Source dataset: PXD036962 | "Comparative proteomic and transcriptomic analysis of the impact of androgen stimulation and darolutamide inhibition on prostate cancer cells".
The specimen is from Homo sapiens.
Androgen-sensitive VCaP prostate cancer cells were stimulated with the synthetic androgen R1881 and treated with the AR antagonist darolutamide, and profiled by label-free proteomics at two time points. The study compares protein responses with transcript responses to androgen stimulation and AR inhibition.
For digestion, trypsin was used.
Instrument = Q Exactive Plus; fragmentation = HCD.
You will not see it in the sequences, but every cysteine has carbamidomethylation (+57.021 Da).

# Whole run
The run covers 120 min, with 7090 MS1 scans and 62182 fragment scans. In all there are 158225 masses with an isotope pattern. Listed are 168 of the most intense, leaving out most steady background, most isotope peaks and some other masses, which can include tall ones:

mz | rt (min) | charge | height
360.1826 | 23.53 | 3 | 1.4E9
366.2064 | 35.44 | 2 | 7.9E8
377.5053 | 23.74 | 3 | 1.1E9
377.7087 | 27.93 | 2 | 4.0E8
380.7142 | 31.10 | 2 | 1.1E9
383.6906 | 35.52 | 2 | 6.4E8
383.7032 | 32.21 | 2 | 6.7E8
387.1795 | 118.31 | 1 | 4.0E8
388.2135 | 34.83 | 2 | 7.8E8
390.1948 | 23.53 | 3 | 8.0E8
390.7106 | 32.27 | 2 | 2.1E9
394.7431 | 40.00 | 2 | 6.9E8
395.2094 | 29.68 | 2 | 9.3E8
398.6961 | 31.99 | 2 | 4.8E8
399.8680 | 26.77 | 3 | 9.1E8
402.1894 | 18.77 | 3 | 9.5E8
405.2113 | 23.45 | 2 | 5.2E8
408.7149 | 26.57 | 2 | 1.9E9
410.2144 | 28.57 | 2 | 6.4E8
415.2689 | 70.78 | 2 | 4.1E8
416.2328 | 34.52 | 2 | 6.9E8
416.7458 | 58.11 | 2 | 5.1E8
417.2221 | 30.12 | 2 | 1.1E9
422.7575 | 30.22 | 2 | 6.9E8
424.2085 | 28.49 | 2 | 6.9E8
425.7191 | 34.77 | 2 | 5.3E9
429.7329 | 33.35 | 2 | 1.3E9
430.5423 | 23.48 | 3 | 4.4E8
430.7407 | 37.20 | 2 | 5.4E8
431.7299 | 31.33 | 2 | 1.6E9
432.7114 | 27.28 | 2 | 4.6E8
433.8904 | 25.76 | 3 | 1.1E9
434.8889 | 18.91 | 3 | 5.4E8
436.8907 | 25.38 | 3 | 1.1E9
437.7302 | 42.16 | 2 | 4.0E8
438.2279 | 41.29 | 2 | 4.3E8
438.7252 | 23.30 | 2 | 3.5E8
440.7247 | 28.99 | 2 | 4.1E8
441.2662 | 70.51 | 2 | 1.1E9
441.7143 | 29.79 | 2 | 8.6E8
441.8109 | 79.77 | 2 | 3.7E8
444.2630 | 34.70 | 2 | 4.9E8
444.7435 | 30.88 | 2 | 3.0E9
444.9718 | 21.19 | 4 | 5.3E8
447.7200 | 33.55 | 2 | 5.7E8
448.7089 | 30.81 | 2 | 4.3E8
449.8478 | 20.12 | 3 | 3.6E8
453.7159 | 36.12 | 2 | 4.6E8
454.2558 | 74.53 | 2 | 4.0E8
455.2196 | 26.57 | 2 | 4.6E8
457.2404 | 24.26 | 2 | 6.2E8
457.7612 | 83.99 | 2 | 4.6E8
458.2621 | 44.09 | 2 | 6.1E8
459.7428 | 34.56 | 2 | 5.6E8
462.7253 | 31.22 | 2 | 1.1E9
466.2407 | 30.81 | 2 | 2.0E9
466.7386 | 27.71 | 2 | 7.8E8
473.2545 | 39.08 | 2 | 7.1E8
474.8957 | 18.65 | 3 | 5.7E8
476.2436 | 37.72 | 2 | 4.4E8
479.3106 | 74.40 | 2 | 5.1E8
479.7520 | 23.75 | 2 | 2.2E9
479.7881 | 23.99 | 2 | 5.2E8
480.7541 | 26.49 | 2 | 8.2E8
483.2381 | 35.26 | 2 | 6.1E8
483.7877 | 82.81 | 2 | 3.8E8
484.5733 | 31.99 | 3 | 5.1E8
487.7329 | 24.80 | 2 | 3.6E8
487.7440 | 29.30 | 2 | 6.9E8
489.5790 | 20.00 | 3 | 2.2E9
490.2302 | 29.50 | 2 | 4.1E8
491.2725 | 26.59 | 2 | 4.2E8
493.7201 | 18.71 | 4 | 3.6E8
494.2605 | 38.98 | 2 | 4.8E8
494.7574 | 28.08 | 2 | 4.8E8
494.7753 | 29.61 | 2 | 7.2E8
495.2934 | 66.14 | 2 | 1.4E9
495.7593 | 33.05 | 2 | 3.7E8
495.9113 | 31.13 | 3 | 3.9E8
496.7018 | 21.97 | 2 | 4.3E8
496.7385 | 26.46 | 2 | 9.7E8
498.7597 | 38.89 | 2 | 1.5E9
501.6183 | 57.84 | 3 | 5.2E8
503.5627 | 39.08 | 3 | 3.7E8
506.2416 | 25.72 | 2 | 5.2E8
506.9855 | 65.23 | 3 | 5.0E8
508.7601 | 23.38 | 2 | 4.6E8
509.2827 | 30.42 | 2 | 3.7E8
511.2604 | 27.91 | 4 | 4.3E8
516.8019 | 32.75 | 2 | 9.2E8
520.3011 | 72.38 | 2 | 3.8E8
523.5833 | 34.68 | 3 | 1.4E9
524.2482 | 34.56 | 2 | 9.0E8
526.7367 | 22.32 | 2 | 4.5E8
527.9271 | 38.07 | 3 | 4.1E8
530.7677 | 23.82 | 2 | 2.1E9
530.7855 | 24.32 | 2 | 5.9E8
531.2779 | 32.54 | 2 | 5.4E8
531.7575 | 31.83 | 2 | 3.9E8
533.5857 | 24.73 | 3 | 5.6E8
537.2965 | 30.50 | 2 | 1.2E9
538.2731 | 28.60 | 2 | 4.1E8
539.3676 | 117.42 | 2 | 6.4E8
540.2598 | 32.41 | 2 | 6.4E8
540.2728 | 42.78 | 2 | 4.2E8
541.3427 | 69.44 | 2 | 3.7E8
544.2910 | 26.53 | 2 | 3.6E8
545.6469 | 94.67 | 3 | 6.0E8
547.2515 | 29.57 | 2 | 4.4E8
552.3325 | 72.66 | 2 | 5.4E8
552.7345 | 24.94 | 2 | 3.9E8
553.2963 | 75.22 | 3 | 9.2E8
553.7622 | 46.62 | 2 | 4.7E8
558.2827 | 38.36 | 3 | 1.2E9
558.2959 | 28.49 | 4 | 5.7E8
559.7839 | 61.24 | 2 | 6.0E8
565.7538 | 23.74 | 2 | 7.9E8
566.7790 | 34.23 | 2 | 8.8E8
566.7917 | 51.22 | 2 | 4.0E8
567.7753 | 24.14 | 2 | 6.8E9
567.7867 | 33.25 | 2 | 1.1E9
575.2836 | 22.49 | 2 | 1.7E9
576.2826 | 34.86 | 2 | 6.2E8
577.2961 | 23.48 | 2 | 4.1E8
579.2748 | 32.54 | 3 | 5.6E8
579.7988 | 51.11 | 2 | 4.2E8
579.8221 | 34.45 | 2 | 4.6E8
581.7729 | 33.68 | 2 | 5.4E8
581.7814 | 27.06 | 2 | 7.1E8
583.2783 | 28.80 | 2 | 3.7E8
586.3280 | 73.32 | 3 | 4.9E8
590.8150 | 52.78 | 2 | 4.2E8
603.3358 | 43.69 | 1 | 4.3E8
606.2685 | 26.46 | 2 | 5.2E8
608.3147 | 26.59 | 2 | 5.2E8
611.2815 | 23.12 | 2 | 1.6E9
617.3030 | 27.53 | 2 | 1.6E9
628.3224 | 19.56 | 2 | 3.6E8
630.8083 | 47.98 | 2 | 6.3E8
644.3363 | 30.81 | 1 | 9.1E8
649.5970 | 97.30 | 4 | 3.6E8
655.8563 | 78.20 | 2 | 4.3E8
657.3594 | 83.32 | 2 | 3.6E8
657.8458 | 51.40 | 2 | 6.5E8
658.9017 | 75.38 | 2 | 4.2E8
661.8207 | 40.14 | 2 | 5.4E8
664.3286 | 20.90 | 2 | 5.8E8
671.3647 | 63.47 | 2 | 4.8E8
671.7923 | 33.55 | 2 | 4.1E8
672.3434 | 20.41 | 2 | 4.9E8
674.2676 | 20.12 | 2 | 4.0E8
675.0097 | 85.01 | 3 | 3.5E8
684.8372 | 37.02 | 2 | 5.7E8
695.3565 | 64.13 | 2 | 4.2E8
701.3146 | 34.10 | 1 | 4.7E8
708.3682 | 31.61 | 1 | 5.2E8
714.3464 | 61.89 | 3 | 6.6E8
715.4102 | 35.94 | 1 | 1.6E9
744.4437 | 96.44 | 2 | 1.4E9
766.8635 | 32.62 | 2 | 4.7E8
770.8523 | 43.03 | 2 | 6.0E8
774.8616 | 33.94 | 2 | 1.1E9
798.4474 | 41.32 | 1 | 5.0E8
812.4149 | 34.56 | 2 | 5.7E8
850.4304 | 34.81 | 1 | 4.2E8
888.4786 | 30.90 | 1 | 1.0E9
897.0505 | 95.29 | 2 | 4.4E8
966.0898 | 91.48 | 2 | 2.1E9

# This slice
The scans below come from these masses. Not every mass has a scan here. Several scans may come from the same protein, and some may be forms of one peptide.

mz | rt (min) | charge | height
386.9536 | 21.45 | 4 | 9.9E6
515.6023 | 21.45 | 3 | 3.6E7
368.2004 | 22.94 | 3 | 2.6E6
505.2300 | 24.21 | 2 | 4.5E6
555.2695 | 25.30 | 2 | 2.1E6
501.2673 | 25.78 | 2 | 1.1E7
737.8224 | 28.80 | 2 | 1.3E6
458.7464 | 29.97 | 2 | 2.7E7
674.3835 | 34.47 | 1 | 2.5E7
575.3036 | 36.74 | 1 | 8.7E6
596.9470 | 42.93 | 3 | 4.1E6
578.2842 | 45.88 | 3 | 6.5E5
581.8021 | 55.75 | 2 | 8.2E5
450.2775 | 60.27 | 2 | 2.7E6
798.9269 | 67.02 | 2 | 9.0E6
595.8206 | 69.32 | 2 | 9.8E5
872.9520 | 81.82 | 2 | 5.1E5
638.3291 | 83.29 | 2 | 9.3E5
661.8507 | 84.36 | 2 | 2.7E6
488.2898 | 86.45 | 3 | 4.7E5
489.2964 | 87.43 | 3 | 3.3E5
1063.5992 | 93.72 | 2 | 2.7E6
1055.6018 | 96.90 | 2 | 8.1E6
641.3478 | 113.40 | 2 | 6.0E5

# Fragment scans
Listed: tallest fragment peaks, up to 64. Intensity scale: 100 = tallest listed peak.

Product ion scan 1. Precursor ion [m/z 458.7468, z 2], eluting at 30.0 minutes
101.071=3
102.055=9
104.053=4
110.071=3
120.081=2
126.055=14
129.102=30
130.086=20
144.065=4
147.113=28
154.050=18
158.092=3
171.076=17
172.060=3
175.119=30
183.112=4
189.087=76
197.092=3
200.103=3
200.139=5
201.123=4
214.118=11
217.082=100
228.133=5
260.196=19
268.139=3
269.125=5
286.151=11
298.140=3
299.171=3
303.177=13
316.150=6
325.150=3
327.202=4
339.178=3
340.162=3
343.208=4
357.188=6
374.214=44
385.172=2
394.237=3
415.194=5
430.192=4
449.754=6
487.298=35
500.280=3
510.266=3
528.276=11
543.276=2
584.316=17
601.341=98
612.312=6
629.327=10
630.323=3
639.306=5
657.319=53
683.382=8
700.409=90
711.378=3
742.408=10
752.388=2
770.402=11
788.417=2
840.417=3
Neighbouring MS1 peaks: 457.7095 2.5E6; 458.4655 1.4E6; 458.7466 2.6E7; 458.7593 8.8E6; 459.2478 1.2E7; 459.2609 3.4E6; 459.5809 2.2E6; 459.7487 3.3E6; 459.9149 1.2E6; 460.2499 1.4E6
Interpreted peaks: {"b2": 217.082, "y5": 601.341, "y6": 700.409, "a2": 189.087, "y3": 374.214, "y4": 487.298, "y1": 175.119, "y5-NH3": 584.316, "y2": 303.177, "y2-NH3": 286.151, "VN internal": 214.118, "immonium E": 102.055, "y6-NH3": 683.382, "b3": 316.150, "y3-NH3": 357.188, "NL internal": 228.133, "NL-CO internal": 200.139, "b4": 430.192, "VNL internal": 327.202, "y1-NH3": 158.092, "AQ internal": 200.103, "b3-H2O": 298.140, "NLA internal": 299.171, "immonium Q": 101.071, "b5": 543.276}
Peptide matches: {"SEVNLAQR": "99%"}
From: Nuclear cap-binding protein subunit 3 (NCBP3, Q53F19)

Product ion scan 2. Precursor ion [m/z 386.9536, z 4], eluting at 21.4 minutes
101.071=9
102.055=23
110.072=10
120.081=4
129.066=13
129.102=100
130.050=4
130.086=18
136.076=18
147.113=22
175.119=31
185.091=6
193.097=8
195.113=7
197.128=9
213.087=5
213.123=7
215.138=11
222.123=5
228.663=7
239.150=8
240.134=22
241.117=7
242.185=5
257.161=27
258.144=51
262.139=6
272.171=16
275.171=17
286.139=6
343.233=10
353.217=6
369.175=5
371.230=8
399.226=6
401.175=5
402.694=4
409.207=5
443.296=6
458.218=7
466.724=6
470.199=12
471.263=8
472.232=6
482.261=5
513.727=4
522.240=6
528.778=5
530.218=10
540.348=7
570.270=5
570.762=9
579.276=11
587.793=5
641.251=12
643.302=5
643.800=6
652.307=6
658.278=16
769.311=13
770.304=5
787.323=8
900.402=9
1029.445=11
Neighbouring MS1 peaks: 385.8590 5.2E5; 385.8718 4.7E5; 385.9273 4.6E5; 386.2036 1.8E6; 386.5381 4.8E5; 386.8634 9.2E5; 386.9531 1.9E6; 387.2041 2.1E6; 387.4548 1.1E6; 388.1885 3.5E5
Interpreted peaks: {"y1-H2O": 129.102, "y2-NH3": 258.144, "y2-H2O": 257.161, "immonium E": 102.055, "y1": 147.113, "y1-NH3": 130.086, "y2": 275.171, "y9-NH3++": 579.276, "a3": 343.233, "ERED internal": 530.218, "immonium Q": 101.071, "b3": 371.230, "y7-NH3++": 458.218, "y7++": 466.724, "y8-H2O++": 522.240, "b3-H2O": 353.217, "y10++": 652.307, "y10-NH3++": 643.800, "y10-H2O++": 643.302, "y9++": 587.793, "RED internal": 401.175, "b2": 242.185, "y6++": 402.694}
Peptide matches: {"IKELEQEREDQK": "99%"}
From: Survival of motor neuron-related-splicing factor 30 (SMNDC1, O75940)

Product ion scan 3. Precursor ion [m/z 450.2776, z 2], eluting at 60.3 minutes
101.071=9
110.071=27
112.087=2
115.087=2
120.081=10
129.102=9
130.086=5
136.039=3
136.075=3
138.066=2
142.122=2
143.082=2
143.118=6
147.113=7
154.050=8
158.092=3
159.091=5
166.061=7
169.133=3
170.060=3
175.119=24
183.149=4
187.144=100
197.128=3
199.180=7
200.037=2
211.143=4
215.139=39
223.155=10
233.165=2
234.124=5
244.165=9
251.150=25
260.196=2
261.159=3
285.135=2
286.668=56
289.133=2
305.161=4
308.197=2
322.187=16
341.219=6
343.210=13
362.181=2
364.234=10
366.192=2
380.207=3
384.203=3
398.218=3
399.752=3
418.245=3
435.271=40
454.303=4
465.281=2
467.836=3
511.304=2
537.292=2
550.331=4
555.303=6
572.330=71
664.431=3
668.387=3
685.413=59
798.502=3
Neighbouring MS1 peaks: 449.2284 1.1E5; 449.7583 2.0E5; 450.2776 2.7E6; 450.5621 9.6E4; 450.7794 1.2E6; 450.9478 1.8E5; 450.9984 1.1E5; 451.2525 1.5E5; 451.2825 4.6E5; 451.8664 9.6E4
Interpreted peaks: {"a2": 187.144, "y4": 572.330, "y5": 685.413, "y4++": 286.668, "y3": 435.271, "b2": 215.139, "immonium H": 110.071, "IH internal": 251.150, "y1": 175.119, "y2": 322.187, "y5++": 343.210, "immonium F": 120.081, "IH-CO internal": 223.155, "LIH internal": 364.234, "y4-NH3": 555.303, "y2-NH3": 305.161, "y1-NH3": 158.092, "y3-NH3": 418.245, "y6": 798.502, "HLF internal": 398.218, "y6++": 399.752, "LF internal": 261.159, "b2-H2O": 197.128, "y5-NH3": 668.387, "LF-CO internal": 233.165, "b4": 465.281, "immonium R-NH3": 112.087, "IHLF internal": 511.304}
Peptide matches: {"TLIHLFR": "99%"}
From: Protein SDA1 homolog (SDAD1, Q9NVU7)

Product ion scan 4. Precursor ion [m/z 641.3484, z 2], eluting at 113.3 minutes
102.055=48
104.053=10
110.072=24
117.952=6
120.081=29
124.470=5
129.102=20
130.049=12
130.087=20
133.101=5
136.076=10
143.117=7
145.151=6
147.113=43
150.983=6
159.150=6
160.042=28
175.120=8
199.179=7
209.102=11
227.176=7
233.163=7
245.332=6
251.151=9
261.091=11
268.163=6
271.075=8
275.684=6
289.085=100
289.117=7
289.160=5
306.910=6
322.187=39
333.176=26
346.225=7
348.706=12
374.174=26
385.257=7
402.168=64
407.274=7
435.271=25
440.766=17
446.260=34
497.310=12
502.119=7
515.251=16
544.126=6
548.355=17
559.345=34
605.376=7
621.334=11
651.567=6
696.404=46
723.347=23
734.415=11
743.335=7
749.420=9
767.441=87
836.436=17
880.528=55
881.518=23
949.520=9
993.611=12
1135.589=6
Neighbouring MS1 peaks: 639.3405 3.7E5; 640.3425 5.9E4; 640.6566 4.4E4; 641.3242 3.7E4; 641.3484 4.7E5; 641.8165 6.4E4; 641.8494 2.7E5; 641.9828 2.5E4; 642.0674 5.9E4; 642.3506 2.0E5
Interpreted peaks: {"b2": 289.085, "y7": 767.441, "b3": 402.168, "y8": 880.528, "immonium E": 102.055, "y6": 696.404, "y1": 147.113, "LAH internal": 322.187, "y5": 559.345, "y4": 446.260, "b1": 160.042, "a3": 374.174, "y3": 333.176, "LLAH internal": 435.271, "immonium H": 110.072, "b6": 723.347, "y1-NH3": 130.087, "y1-H2O": 129.102, "b7": 836.436, "y8++": 440.766, "b4": 515.251, "y9++": 497.310, "y9": 993.611, "y6++": 348.706, "AH internal": 209.102, "a2": 261.091, "immonium M": 104.053, "HL internal": 251.151, "b8": 949.520, "b2-H2O": 271.075, "LL-CO internal": 199.179, "LL internal": 227.176, "b10": 1135.589}
Peptide matches: {"(fo)-MELLAHLLGEK": "90%"}
From: Glutathione S-transferase kappa 1 (GSTK1, Q9Y2Q3)

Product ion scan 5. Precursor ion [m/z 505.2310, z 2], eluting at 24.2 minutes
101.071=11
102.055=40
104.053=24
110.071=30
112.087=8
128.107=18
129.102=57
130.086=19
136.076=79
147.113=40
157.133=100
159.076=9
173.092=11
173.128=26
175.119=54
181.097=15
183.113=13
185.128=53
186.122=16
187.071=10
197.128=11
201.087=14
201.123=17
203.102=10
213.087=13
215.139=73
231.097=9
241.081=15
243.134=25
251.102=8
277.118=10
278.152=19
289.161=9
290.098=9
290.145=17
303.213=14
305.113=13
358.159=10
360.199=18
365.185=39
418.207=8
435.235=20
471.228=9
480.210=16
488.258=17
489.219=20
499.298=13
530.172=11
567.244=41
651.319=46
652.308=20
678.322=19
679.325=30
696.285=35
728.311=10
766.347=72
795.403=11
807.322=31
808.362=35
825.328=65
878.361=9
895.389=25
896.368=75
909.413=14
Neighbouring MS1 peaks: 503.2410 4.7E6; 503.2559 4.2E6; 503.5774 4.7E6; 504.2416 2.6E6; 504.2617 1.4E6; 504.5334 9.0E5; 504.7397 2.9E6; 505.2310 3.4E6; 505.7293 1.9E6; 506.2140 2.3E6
Interpreted peaks: {"a2": 157.133, "y8": 896.368, "y7": 825.328, "y1-H2O": 129.102, "b2": 185.128, "y5": 567.244, "y1": 147.113, "immonium E": 102.055, "y3": 365.185, "y6": 696.285, "y7-H2O": 807.322, "immonium M": 104.053, "y1-NH3": 130.086, "y2": 278.152, "y4": 480.210, "SDS internal": 290.098, "y8-H2O": 878.361}
Peptide matches: {"LAEESDSMK": "99%"}
From: Arsenite methyltransferase (AS3MT, Q9HBK9)

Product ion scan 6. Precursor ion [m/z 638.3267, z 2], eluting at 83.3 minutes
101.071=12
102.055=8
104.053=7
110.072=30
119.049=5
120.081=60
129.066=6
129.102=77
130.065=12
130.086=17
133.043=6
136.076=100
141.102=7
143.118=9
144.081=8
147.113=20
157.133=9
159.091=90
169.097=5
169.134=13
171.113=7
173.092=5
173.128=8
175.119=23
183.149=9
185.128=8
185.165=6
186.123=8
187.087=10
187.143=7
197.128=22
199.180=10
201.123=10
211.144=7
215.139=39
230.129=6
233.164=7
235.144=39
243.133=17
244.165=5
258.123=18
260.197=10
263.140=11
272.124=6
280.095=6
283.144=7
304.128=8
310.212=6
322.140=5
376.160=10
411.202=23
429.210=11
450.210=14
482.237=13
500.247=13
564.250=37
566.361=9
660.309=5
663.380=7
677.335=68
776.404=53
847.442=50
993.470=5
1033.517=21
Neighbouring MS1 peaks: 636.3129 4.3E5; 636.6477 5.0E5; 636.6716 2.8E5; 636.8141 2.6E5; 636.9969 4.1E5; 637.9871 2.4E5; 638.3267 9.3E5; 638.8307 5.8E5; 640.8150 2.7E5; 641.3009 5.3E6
Interpreted peaks: {"immonium W": 159.091, "y5": 677.335, "y6": 776.404, "y7": 847.442, "a2": 215.139, "y4": 564.250, "b3-H2O": 411.202, "y1": 175.119, "y8": 1033.517, "WA internal": 258.123, "b2": 243.133, "y3": 450.210, "b4": 500.247, "b4-H2O": 482.237, "b3": 429.210, "y2-NH3": 376.160, "AV-CO internal": 143.118, "a1": 102.055, "AV internal": 171.113, "WA-CO internal": 230.129, "y5-NH3": 660.309}
Peptide matches: {"ELWAVLNGW(diox)R": "90%"}
From: Sorcin (SRI, P30626)

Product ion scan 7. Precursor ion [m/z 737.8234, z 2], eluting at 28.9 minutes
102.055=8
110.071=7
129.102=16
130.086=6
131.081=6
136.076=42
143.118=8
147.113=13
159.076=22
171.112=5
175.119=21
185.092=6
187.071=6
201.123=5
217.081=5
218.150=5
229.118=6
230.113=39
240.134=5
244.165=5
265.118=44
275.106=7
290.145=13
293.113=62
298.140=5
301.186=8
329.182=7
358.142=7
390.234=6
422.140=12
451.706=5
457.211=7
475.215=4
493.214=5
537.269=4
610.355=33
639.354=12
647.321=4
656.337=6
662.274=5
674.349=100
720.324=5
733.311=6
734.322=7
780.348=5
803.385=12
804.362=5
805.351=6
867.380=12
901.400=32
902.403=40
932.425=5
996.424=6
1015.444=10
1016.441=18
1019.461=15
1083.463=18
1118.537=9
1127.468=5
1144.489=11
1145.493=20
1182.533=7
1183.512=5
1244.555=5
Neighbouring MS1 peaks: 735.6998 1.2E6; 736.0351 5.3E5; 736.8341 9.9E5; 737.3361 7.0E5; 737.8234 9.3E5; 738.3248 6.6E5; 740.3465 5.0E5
Interpreted peaks: {"b2": 293.113, "a2": 265.118, "immonium Y": 136.076, "y10": 1083.463, "y1-H2O": 129.102, "y10-CH4SO": 1019.461, "y1": 147.113, "y8": 867.380, "y8-CH4SO": 803.385, "y11-CH4SO": 1118.537, "immonium E": 102.055, "b2-H2O": 275.106, "y11": 1182.533, "y1-NH3": 130.086, "y9": 996.424, "y4": 390.234, "y9-CH4SO": 932.425, "y7": 780.348, "y5": 537.269, "y6-H2O": 647.321}
Peptide matches: {"YEVSESDQM(ox)SGVK": "99%"}
From: Zinc finger protein 770 (ZNF770, Q6IQ21)
Likely also present: SAAVENPAAQEDDR, charge 2, m/z 736.83; its peaks: b2 159.076, y1 175.119, b3 230.113, y2 290.145, b4 329.182, y5 662.274, y6 733.311, y8 901.400, y9 1015.444, y10 1144.489

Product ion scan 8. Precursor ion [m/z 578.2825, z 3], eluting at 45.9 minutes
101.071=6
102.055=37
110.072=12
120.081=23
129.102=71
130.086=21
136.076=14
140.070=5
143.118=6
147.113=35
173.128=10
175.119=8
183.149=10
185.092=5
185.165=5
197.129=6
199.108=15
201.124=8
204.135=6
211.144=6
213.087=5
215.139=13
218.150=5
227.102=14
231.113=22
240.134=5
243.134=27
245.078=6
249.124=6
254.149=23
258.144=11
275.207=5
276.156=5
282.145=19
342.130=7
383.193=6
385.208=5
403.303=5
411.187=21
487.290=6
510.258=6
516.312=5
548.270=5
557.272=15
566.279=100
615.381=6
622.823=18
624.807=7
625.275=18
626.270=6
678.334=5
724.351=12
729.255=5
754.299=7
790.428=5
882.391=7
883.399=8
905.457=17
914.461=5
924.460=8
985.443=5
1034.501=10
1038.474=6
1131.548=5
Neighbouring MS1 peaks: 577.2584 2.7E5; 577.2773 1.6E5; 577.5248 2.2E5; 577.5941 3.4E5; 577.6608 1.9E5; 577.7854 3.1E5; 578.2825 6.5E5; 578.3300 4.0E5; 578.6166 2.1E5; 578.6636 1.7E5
Interpreted peaks: {"y9++": 566.279, "y1-H2O": 129.102, "a1": 102.055, "y1": 147.113, "y1-NH3": 130.086, "y10++": 622.823, "y7": 905.457, "y9-H2O++": 557.272, "y8": 1034.501, "PED internal": 342.130, "b2": 245.078, "y6": 790.428, "y3": 403.303, "y2": 275.207, "y11-H2O++": 678.334, "y9": 1131.548, "PEDEEE internal": 729.255}
Peptide matches: {"EDLELPEDEEEKKK isolated at M+2": "99%"}
From: Putative heat shock protein HSP 90-alpha A4 (HSP90AA4P, Q58FG1)

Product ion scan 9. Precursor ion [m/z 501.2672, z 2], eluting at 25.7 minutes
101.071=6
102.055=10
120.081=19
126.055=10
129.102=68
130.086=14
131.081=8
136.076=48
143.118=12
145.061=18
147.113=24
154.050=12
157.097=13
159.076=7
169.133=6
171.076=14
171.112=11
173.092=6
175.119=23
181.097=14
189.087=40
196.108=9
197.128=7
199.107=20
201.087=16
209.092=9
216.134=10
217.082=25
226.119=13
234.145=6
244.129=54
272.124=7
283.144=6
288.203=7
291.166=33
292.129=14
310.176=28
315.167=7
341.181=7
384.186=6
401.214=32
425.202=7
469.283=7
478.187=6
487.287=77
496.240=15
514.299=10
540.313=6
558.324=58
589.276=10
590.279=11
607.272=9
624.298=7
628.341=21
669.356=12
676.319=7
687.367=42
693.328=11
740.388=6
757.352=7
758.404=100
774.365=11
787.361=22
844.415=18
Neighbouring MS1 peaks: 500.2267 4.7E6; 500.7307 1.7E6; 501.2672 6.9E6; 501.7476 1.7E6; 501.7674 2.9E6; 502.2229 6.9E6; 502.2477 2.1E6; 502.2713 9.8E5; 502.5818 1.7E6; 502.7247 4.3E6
Interpreted peaks: {"y8": 758.404, "y5": 487.287, "y1-H2O": 129.102, "y6": 558.324, "b3": 244.129, "y7": 687.367, "y3": 291.166, "y1": 147.113, "b2": 145.061, "AE internal": 201.087, "y1-NH3": 130.086, "GV internal": 157.097, "b3-H2O": 226.119, "y7-H2O": 669.356, "VA-CO internal": 143.118, "VA internal": 171.112, "a3": 216.134, "immonium E": 102.055, "PVGS internal": 341.181, "PV internal": 197.128, "b4": 315.167, "AEA internal": 272.124, "AE-CO internal": 173.092, "y6-H2O": 540.313, "PV-CO internal": 169.133, "y2": 234.145, "y8-H2O": 740.388}
Peptide matches: {"SGVAEAPVGSK": "99%"}
From: Bromodomain-containing protein 8 (BRD8, Q9H0E9)

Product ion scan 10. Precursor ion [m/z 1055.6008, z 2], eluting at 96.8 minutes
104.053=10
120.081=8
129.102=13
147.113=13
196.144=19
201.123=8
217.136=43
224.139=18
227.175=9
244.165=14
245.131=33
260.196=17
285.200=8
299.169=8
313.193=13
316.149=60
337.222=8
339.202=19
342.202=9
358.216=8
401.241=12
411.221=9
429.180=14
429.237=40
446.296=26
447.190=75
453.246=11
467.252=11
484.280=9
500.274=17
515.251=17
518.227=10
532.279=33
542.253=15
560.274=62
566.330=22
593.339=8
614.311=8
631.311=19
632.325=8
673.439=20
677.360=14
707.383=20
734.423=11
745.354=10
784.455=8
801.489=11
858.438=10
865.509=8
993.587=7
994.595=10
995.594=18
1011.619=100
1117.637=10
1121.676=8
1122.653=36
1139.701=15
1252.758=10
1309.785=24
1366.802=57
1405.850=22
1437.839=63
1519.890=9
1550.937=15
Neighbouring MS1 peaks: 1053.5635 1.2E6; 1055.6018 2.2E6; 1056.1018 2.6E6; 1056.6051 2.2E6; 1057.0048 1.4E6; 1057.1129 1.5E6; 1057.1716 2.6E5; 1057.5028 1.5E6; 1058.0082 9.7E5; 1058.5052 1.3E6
Interpreted peaks: {"y9": 1011.619, "b4": 447.190, "y14": 1437.839, "b5": 560.274, "ISD internal": 316.149, "y13": 1366.802, "a2": 217.136, "ISDL internal": 429.237, "y10-NH3": 1122.653, "b2": 245.131, "a5": 532.279, "y4": 446.296, "y12": 1309.785, "PLQNL internal": 566.330, "IQP internal": 339.202, "y2": 260.196, "y15": 1550.937, "b4-H2O": 429.180, "y1": 147.113, "y1-H2O": 129.102, "y7": 801.489, "PLQN internal": 453.246, "y11": 1252.758, "b9": 858.438, "y9-NH3": 994.595, "immonium M": 104.053, "DLI internal": 342.202, "LI internal": 227.175, "y10-H2O": 1121.676, "GIQ internal": 299.169, "IS internal": 201.123, "y7-NH3": 784.455}
Peptide matches: {"MISDLIAGGIQPLQNLSVLK": "99%"}
From: Maleylacetoacetate isomerase (GSTZ1, O43708)

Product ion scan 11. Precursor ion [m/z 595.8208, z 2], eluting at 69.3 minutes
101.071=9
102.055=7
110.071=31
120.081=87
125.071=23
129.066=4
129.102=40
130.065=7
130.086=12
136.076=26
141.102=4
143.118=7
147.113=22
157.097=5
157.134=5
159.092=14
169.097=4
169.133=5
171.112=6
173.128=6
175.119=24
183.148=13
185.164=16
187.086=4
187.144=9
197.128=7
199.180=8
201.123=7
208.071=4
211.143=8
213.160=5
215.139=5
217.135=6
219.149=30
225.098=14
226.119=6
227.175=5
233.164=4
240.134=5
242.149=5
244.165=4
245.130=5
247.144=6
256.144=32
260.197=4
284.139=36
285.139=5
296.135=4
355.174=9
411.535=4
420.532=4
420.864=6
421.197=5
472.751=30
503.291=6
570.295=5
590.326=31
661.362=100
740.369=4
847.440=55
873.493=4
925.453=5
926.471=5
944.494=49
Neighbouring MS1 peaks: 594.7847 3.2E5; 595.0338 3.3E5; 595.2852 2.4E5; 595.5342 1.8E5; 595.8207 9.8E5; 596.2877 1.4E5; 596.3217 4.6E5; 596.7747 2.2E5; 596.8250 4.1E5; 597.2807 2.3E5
Interpreted peaks: {"y6": 661.362, "immonium F": 120.081, "y7": 847.440, "y8": 944.494, "PW internal": 284.139, "PW-CO internal": 256.144, "y5": 590.326, "a2": 219.149, "y8++": 472.751, "y1": 175.119, "immonium W": 159.092, "PWA internal": 355.174, "immonium Q": 101.071, "SL internal": 201.123, "SL-CO internal": 173.128, "b2": 247.144, "FP-CO internal": 217.135, "y4": 503.291, "LQ internal": 242.149, "FP internal": 245.130}
Peptide matches: {"VFPWASSLQR": "99%"}
From: Ras-responsive element-binding protein 1 (RREB1, Q92766)

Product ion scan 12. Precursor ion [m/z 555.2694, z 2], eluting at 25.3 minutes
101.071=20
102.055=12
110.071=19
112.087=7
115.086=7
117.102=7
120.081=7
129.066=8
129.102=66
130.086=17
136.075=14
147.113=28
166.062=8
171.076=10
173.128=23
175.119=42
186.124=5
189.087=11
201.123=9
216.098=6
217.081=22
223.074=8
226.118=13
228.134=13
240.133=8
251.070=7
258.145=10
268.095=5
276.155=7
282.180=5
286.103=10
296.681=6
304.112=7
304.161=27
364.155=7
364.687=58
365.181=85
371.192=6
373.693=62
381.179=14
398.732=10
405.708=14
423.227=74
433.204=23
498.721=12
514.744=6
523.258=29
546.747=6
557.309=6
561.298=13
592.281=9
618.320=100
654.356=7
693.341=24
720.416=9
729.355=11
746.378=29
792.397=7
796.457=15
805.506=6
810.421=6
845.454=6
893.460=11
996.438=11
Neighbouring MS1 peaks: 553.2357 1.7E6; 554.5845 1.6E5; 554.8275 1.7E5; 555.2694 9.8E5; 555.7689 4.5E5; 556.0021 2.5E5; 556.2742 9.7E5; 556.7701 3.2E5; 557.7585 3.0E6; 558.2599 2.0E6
Interpreted peaks: {"y1-H2O": 129.102, "y1": 147.113, "y7": 693.341, "b2": 217.081, "y1-NH3": 130.086, "immonium E": 102.055, "y9": 893.460, "a2": 189.087, "y2-H2O": 258.145, "b3-H2O": 286.103, "y2": 276.155, "b3": 304.112}
Peptide matches: {"TDSLTSGATEK": "90%"}
From: High affinity cGMP-specific 3',5'-cyclic phosphodiesterase 9A (PDE9A, O76083)

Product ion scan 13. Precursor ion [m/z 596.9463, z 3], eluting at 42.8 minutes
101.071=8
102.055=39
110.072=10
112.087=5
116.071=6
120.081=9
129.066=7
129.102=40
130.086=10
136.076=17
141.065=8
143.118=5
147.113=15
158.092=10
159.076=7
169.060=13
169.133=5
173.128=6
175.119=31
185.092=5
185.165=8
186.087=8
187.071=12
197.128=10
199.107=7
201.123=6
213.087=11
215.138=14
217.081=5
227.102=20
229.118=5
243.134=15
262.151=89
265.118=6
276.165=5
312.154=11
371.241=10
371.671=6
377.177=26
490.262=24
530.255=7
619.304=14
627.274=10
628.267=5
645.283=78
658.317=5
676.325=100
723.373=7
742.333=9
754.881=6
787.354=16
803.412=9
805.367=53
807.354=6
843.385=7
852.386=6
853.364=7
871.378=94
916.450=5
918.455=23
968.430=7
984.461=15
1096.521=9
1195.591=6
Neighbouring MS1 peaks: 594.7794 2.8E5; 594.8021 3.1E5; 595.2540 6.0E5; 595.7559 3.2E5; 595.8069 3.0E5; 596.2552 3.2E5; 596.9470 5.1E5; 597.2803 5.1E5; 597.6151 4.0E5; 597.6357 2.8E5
Interpreted peaks: {"y6": 676.325, "b9": 871.378, "y2": 262.151, "b7": 645.283, "y7": 805.367, "immonium E": 102.055, "y1": 175.119, "y3": 377.177, "y4": 490.262, "y8": 918.455, "PE internal": 227.102, "y7-H2O": 787.354, "b10": 984.461, "EL internal": 243.134, "EL-CO internal": 215.138, "y5": 619.304, "GE-H2O internal": 169.060, "GE internal": 187.071, "DP internal": 213.087, "b7-H2O": 627.274, "y1-NH3": 158.092, "b8": 742.333, "GT-H2O internal": 141.065, "PE-CO internal": 199.107, "a9": 843.385, "GT internal": 159.076, "b9-H2O": 853.364, "b6": 530.255, "LD-CO internal": 201.123, "b8++": 371.671, "immonium R-NH3": 112.087, "y6-H2O": 658.317, "DP-CO internal": 185.092, "LD internal": 229.118, "TD internal": 217.081}
Peptide matches: {"KGEGGTDPELEGELDSR": "99%"}
From: Anaphase-promoting complex subunit 2 (ANAPC2, Q9UJX6)

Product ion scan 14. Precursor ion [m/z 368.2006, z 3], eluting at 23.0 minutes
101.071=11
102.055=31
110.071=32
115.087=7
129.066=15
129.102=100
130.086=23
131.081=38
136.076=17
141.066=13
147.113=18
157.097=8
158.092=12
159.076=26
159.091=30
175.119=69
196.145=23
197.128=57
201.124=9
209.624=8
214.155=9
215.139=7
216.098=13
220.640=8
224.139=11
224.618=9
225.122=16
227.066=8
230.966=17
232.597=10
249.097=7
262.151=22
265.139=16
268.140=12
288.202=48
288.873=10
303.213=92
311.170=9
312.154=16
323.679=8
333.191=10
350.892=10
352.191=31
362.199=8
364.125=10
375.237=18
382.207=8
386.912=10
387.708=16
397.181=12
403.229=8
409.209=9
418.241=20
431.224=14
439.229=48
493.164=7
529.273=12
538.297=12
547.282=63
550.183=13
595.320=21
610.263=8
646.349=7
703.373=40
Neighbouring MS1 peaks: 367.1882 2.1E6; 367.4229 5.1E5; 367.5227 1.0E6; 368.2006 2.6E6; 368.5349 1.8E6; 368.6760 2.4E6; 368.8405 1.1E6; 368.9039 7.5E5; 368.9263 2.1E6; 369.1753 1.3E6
Interpreted peaks: {"GV-CO internal": 129.102, "y2": 303.213, "y1": 175.119, "y4": 547.282, "b5-H2O": 439.229, "y6": 703.373, "SA-CO internal": 131.081, "immonium E": 102.055, "y6++": 352.191, "SA internal": 159.076, "y3": 418.241, "b2-NH3": 225.122, "y7++": 387.708, "b3-NH3": 312.154, "y4-H2O++": 265.139, "AG internal": 129.066, "y8++": 431.224, "SAG internal": 216.098, "SA-H2O internal": 141.066, "y4-H2O": 529.273, "b6-H2O": 538.297, "y1-NH3": 158.092, "a1": 101.071, "b2-H2O": 224.139, "a2": 214.155, "LS internal": 201.124, "b3-H2O": 311.170, "b4-H2O": 382.207, "y5++": 323.679, "prec-H2O+++": 362.199, "GV internal": 157.097, "y3++": 209.624, "y5": 646.349}
Peptide matches: {"QLSAGVEDKR": "99%"}
From: High affinity cGMP-specific 3',5'-cyclic phosphodiesterase 9A (PDE9A, O76083)

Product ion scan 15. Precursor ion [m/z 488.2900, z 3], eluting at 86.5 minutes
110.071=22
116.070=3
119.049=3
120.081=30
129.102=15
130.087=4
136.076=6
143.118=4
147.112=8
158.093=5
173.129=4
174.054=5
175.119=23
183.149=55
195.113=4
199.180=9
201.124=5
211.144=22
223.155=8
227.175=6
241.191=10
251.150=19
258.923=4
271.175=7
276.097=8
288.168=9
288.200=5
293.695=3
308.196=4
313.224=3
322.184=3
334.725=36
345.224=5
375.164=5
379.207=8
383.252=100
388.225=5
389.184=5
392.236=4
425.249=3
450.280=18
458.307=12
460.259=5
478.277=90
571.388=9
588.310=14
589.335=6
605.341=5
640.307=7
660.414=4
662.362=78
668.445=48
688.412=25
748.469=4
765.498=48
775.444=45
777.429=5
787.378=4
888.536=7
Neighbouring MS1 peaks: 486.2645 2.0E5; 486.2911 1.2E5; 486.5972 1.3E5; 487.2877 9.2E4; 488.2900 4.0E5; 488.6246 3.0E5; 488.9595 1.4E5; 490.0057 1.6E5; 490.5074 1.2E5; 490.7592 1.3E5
Interpreted peaks: {"b5": 478.277, "y5": 662.362, "PL-CO internal": 183.149, "y6": 775.444, "b7": 688.412, "y1": 175.119, "PL internal": 211.144, "immonium H": 110.071, "b2": 251.150, "a5": 450.280, "y4-NH3": 588.310, "b6++": 288.168, "LI-CO internal": 199.180, "b4": 379.207, "GW(diox) internal": 276.097, "a2": 223.155, "y2-NH3": 271.175, "y7": 888.536, "LI internal": 227.175, "y1-NH3": 158.093, "GW(diox)V internal": 375.164, "y2": 288.200, "y4": 605.341, "y6++": 388.225, "b5-H2O": 460.259, "IGW(diox) internal": 389.184, "a7": 660.414, "b3": 322.184}
Peptide matches: {"HLAGVPLIGW(diox)VLR": "90%"}
From: N-acylneuraminate cytidylyltransferase (CMAS, Q8NFW8)

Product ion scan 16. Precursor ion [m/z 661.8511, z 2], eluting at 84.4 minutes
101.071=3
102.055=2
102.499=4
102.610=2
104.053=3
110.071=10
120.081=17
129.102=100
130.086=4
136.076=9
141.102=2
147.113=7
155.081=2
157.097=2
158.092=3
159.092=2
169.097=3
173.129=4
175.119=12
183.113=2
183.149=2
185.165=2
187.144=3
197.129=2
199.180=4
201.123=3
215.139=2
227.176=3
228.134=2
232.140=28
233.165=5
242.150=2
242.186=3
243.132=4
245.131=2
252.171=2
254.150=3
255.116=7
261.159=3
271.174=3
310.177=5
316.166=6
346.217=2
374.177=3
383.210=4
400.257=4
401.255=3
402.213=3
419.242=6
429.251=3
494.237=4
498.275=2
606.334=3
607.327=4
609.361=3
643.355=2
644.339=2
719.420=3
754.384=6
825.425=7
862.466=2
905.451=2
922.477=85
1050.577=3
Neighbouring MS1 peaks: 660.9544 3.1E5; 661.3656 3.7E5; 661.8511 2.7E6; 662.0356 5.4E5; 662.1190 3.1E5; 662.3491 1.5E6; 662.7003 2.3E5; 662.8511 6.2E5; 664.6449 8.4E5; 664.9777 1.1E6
Interpreted peaks: {"y8": 922.477, "y2": 232.140, "immonium F": 120.081, "y1": 175.119, "y7": 825.425, "b2-H2O": 255.116, "y6": 754.384, "PAF internal": 316.166, "FI-CO internal": 233.165, "b3-H2O": 383.210, "y4": 494.237, "FI internal": 261.159, "immonium M": 104.053, "y1-NH3": 158.092, "y9": 1050.577, "LK internal": 242.186, "PA internal": 169.097, "PAFI internal": 429.251, "PA-CO internal": 141.102, "y8-NH3": 905.451, "a2": 245.131, "b4": 498.275}
Peptide matches: {"(fo)-MLKPAFIFDGR": "80%", "MLK(fo)PAFIFDGR": "5%"}
From: UDP-glucose 6-dehydrogenase (UGDH, O60701)

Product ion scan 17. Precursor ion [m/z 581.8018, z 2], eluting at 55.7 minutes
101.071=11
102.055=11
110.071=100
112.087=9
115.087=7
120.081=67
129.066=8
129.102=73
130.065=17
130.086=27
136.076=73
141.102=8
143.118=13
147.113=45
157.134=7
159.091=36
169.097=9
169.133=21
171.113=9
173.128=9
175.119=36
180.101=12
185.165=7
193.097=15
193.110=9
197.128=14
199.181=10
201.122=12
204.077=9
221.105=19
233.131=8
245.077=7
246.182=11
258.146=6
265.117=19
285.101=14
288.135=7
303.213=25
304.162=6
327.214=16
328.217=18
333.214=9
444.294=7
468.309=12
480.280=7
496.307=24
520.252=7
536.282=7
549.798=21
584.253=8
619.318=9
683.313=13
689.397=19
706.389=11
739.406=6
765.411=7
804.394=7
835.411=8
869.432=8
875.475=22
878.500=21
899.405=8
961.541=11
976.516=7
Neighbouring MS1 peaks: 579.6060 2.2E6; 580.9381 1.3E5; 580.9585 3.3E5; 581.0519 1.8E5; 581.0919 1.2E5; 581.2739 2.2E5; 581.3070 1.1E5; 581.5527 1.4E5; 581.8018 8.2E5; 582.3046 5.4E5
Interpreted peaks: {"immonium H": 110.071, "y1-H2O": 129.102, "immonium F": 120.081, "y1": 147.113, "y1-NH3": 130.086, "y8": 878.500, "prec-CH4SO++": 549.798, "b2-CH4SO": 221.105, "b2": 285.101, "b6": 683.313, "y9-CH4SO": 961.541, "y2": 246.182, "b6-CH4SO": 619.318, "y3": 333.214, "b8-H2O": 899.405, "b5": 584.253, "b5-CH4SO": 520.252, "y7": 765.411, "y4": 480.280}
Peptide matches: {"HM(ox)LADVFSVK": "99%"}
From: Translin-associated protein X (TSNAX, Q99598)

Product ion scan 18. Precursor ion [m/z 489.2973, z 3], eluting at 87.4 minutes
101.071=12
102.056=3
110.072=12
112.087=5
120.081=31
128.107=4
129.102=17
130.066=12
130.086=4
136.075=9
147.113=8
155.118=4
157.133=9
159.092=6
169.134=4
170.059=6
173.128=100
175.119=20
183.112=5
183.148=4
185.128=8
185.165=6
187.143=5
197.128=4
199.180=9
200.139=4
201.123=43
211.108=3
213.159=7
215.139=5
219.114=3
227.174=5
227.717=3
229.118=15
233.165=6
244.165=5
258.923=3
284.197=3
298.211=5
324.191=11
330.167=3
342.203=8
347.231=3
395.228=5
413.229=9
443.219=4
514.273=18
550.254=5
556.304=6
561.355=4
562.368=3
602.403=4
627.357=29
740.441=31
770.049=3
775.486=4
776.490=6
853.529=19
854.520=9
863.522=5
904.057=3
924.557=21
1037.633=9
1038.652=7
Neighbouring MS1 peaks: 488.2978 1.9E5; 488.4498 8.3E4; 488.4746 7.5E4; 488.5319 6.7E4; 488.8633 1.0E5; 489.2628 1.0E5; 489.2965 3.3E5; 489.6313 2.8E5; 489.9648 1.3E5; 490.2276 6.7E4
Interpreted peaks: {"a2": 173.128, "b2": 201.123, "y6": 740.441, "y5": 627.357, "y8": 924.557, "y1": 175.119, "y7": 853.529, "y4": 514.273, "VE internal": 229.118, "immonium H": 110.072, "EVL-H2O internal": 324.191, "LA-CO internal": 157.133, "y3": 413.229, "y9": 1037.633, "LI-CO internal": 199.180, "LA internal": 185.128, "EVL internal": 342.203, "VL internal": 213.159, "VL-CO internal": 185.165, "LT internal": 215.139, "LT-CO internal": 187.143, "b2-H2O": 183.112, "immonium R-NH3": 112.087, "LI internal": 227.174, "LAL internal": 298.211, "LT-H2O internal": 197.128, "b3": 330.167, "immonium E": 102.056, "VE-H2O internal": 211.108, "VLA internal": 284.197}
Peptide matches: {"TVEVLALILTHTR": "99%"}
From: E3 ubiquitin-protein ligase SHPRH (SHPRH, Q149N8)

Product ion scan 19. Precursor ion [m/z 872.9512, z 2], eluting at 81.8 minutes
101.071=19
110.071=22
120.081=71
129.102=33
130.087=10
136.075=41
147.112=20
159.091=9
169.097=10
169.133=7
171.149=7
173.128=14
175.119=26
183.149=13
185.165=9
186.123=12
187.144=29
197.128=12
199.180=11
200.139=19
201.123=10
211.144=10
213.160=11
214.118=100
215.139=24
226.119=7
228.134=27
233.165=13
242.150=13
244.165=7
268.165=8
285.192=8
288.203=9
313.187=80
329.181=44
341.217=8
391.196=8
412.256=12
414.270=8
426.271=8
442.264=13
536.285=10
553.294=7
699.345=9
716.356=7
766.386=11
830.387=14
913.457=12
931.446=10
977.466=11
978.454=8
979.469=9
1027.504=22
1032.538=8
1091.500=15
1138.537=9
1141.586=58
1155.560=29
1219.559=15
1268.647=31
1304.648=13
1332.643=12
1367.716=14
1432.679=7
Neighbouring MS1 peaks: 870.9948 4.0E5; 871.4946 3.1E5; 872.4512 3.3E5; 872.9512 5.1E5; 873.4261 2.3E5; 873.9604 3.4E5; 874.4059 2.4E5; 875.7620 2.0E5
Interpreted peaks: {"b2": 214.118, "b3": 313.187, "immonium F": 120.081, "immonium Y": 136.075, "y10-CH4SO": 1268.647, "y9-CH4SO": 1155.560, "y1": 175.119, "y8-CH4SO": 1027.504, "immonium Q": 101.071, "y8": 1091.500, "y9": 1219.559, "y11-CH4SO": 1367.716, "y6": 830.387, "y7-CH4SO": 913.457, "b4": 412.256, "a2": 186.123, "y10": 1332.643, "y7": 977.466, "y6-CH4SO": 766.386, "y4": 536.285, "y5": 699.345, "y2": 288.203, "NVVL internal": 426.271, "VLQ internal": 341.217, "a3": 285.192, "y11++": 716.356}
Peptide matches: {"VNVVLQNFMYTM(ox)LR isolated at M+1": "99%"}
From: Protein SDA1 homolog (SDAD1, Q9NVU7)

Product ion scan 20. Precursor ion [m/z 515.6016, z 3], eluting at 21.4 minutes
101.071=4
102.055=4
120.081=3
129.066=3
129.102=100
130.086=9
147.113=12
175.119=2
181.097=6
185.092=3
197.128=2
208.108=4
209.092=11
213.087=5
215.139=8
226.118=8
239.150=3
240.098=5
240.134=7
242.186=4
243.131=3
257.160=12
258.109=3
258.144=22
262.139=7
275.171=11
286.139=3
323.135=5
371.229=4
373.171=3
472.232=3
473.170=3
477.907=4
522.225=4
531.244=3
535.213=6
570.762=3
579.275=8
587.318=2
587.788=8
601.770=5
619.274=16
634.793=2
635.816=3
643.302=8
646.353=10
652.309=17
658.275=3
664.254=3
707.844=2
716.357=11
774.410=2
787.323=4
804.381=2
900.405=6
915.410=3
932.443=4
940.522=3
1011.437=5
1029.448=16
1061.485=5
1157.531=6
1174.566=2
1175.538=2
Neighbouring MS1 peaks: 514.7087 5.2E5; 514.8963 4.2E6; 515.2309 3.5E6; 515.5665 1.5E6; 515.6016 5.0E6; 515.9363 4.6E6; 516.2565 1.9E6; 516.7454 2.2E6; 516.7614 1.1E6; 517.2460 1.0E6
Same neutral mass as scan 2, in a different charge state and at about the same time. The peaks in common include that scan's b2, b3, y1, y2, y9++ and y10++.
Interpreted peaks: {"y1-H2O": 129.102, "y2-NH3": 258.144, "y10++": 652.309, "y2-H2O": 257.160, "y1": 147.113, "y11++": 716.357, "y2": 275.171, "y1-NH3": 130.086, "y10-H2O++": 643.302, "y9++": 587.788, "y9-NH3++": 579.275, "y9-NH3": 1157.531, "y8": 1061.485, "y11+++": 477.907, "immonium E": 102.055, "b2": 242.186, "b3": 371.229, "immonium Q": 101.071, "y7": 932.443, "y3-NH3": 373.171, "y8++": 531.244, "b10++": 635.816, "y7-NH3": 915.410, "y6": 804.381, "y11-NH3++": 707.844, "y9": 1174.566}
Peptide matches: {"IKELEQEREDQK": "99%"}
From: Survival of motor neuron-related-splicing factor 30 (SMNDC1, O75940)

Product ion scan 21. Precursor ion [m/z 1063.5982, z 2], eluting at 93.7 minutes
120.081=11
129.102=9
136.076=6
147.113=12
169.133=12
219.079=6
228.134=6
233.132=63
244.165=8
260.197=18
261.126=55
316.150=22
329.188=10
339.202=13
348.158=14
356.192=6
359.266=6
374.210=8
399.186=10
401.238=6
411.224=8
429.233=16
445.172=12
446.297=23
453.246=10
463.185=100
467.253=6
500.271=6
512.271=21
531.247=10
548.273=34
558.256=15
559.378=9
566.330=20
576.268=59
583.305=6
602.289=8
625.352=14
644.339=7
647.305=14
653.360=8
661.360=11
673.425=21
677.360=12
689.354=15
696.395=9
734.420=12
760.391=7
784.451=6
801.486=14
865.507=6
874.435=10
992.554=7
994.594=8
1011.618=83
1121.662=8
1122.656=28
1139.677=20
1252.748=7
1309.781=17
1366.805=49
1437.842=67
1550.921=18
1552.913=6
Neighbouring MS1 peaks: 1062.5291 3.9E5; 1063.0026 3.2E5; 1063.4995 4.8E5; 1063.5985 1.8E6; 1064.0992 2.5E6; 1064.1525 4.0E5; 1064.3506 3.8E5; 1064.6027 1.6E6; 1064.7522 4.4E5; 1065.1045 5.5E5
Relative to scan 10, the neutral mass is about 15.99 Da heavier. Recurring here: that scan's y2, y4, y7, y9, y12, y13, y14 and y15. Moved by the same mass: scan 10's b2 to 261.126, b4 to 463.185, b5 to 576.268, b9 to 874.435.
Interpreted peaks: {"b4": 463.185, "y9": 1011.618, "y14": 1437.842, "a2": 233.132, "b5": 576.268, "b2": 261.126, "y13": 1366.805, "a5": 548.273, "y10-NH3": 1122.656, "y4": 446.297, "ISD internal": 316.150, "b5-CH4SO": 512.271, "y6": 673.425, "y10": 1139.677, "PLQNL internal": 566.330, "y15": 1550.921, "y2": 260.197, "y12": 1309.781, "ISDL internal": 429.233, "b5-H2O": 558.256, "b6": 689.354, "b3": 348.158, "b6-CH4SO": 625.352, "y7": 801.486, "IQP internal": 339.202, "y1": 147.113, "b4-H2O": 445.172, "a6": 661.360, "b9": 874.435, "PLQN internal": 453.246, "b4-CH4SO": 399.186, "y5": 559.378, "y1-H2O": 129.102, "b7-CH4SO": 696.395, "y9-NH3": 994.594, "y10-H2O": 1121.662, "PLQNLS internal": 653.360, "b7": 760.391, "LQN internal": 356.192, "y7-NH3": 784.451, "NL internal": 228.134, "y3": 359.266}
Peptide matches: {"M(ox)ISDLIAGGIQPLQNLSVLK": "99%"}
From: Maleylacetoacetate isomerase (GSTZ1, O43708)

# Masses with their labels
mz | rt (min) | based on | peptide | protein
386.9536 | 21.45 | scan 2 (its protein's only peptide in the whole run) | IKELEQEREDQK | SMNDC1 (rests on one peptide)
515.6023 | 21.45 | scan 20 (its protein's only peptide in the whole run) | IKELEQEREDQK | SMNDC1 (rests on one peptide)
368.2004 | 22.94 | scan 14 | QLSAGVEDKR | PDE9A
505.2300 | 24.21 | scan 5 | LAEESDSMK | AS3MT
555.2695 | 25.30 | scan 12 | TDSLTSGATEK | PDE9A
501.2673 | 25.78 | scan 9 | SGVAEAPVGSK | BRD8
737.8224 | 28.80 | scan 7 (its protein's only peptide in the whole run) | YEVSESDQM(ox)SGVK | ZNF770 (rests on one peptide)
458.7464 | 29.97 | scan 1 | SEVNLAQR | NCBP3
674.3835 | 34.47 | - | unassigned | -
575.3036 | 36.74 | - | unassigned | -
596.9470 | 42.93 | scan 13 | KGEGGTDPELEGELDSR | ANAPC2
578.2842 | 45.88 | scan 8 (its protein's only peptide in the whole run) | EDLELPEDEEEKKK isolated at M+2 | HSP90AA4P (rests on one peptide)
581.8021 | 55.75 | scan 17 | HM(ox)LADVFSVK | TSNAX
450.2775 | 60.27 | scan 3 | TLIHLFR | SDAD1
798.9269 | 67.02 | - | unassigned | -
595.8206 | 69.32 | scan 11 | VFPWASSLQR | RREB1
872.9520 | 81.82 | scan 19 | VNVVLQNFMYTM(ox)LR isolated at M+1 | SDAD1
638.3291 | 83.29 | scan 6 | ELWAVLNGW(diox)R | SRI
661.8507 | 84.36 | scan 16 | (fo)-MLKPAFIFDGR (site uncertain) | UGDH
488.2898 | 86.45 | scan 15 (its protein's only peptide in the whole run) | HLAGVPLIGW(diox)VLR | CMAS (rests on one peptide)
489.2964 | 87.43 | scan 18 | TVEVLALILTHTR | SHPRH
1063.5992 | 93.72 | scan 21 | M(ox)ISDLIAGGIQPLQNLSVLK | GSTZ1
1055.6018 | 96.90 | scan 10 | MISDLIAGGIQPLQNLSVLK | GSTZ1
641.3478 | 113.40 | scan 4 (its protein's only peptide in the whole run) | (fo)-MELLAHLLGEK | GSTK1 (rests on one peptide)

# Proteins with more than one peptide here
- Scans 3 and 19: 2 peptides of Protein SDA1 homolog (SDAD1, Q9NVU7). These scans cover residues 157-170 and 434-440 of its 687 residues.
- Scans 12 and 14: 2 peptides of High affinity cGMP-specific 3',5'-cyclic phosphodiesterase 9A (PDE9A, O76083). These scans cover residues 85-94 and 567-577 of its 593 residues.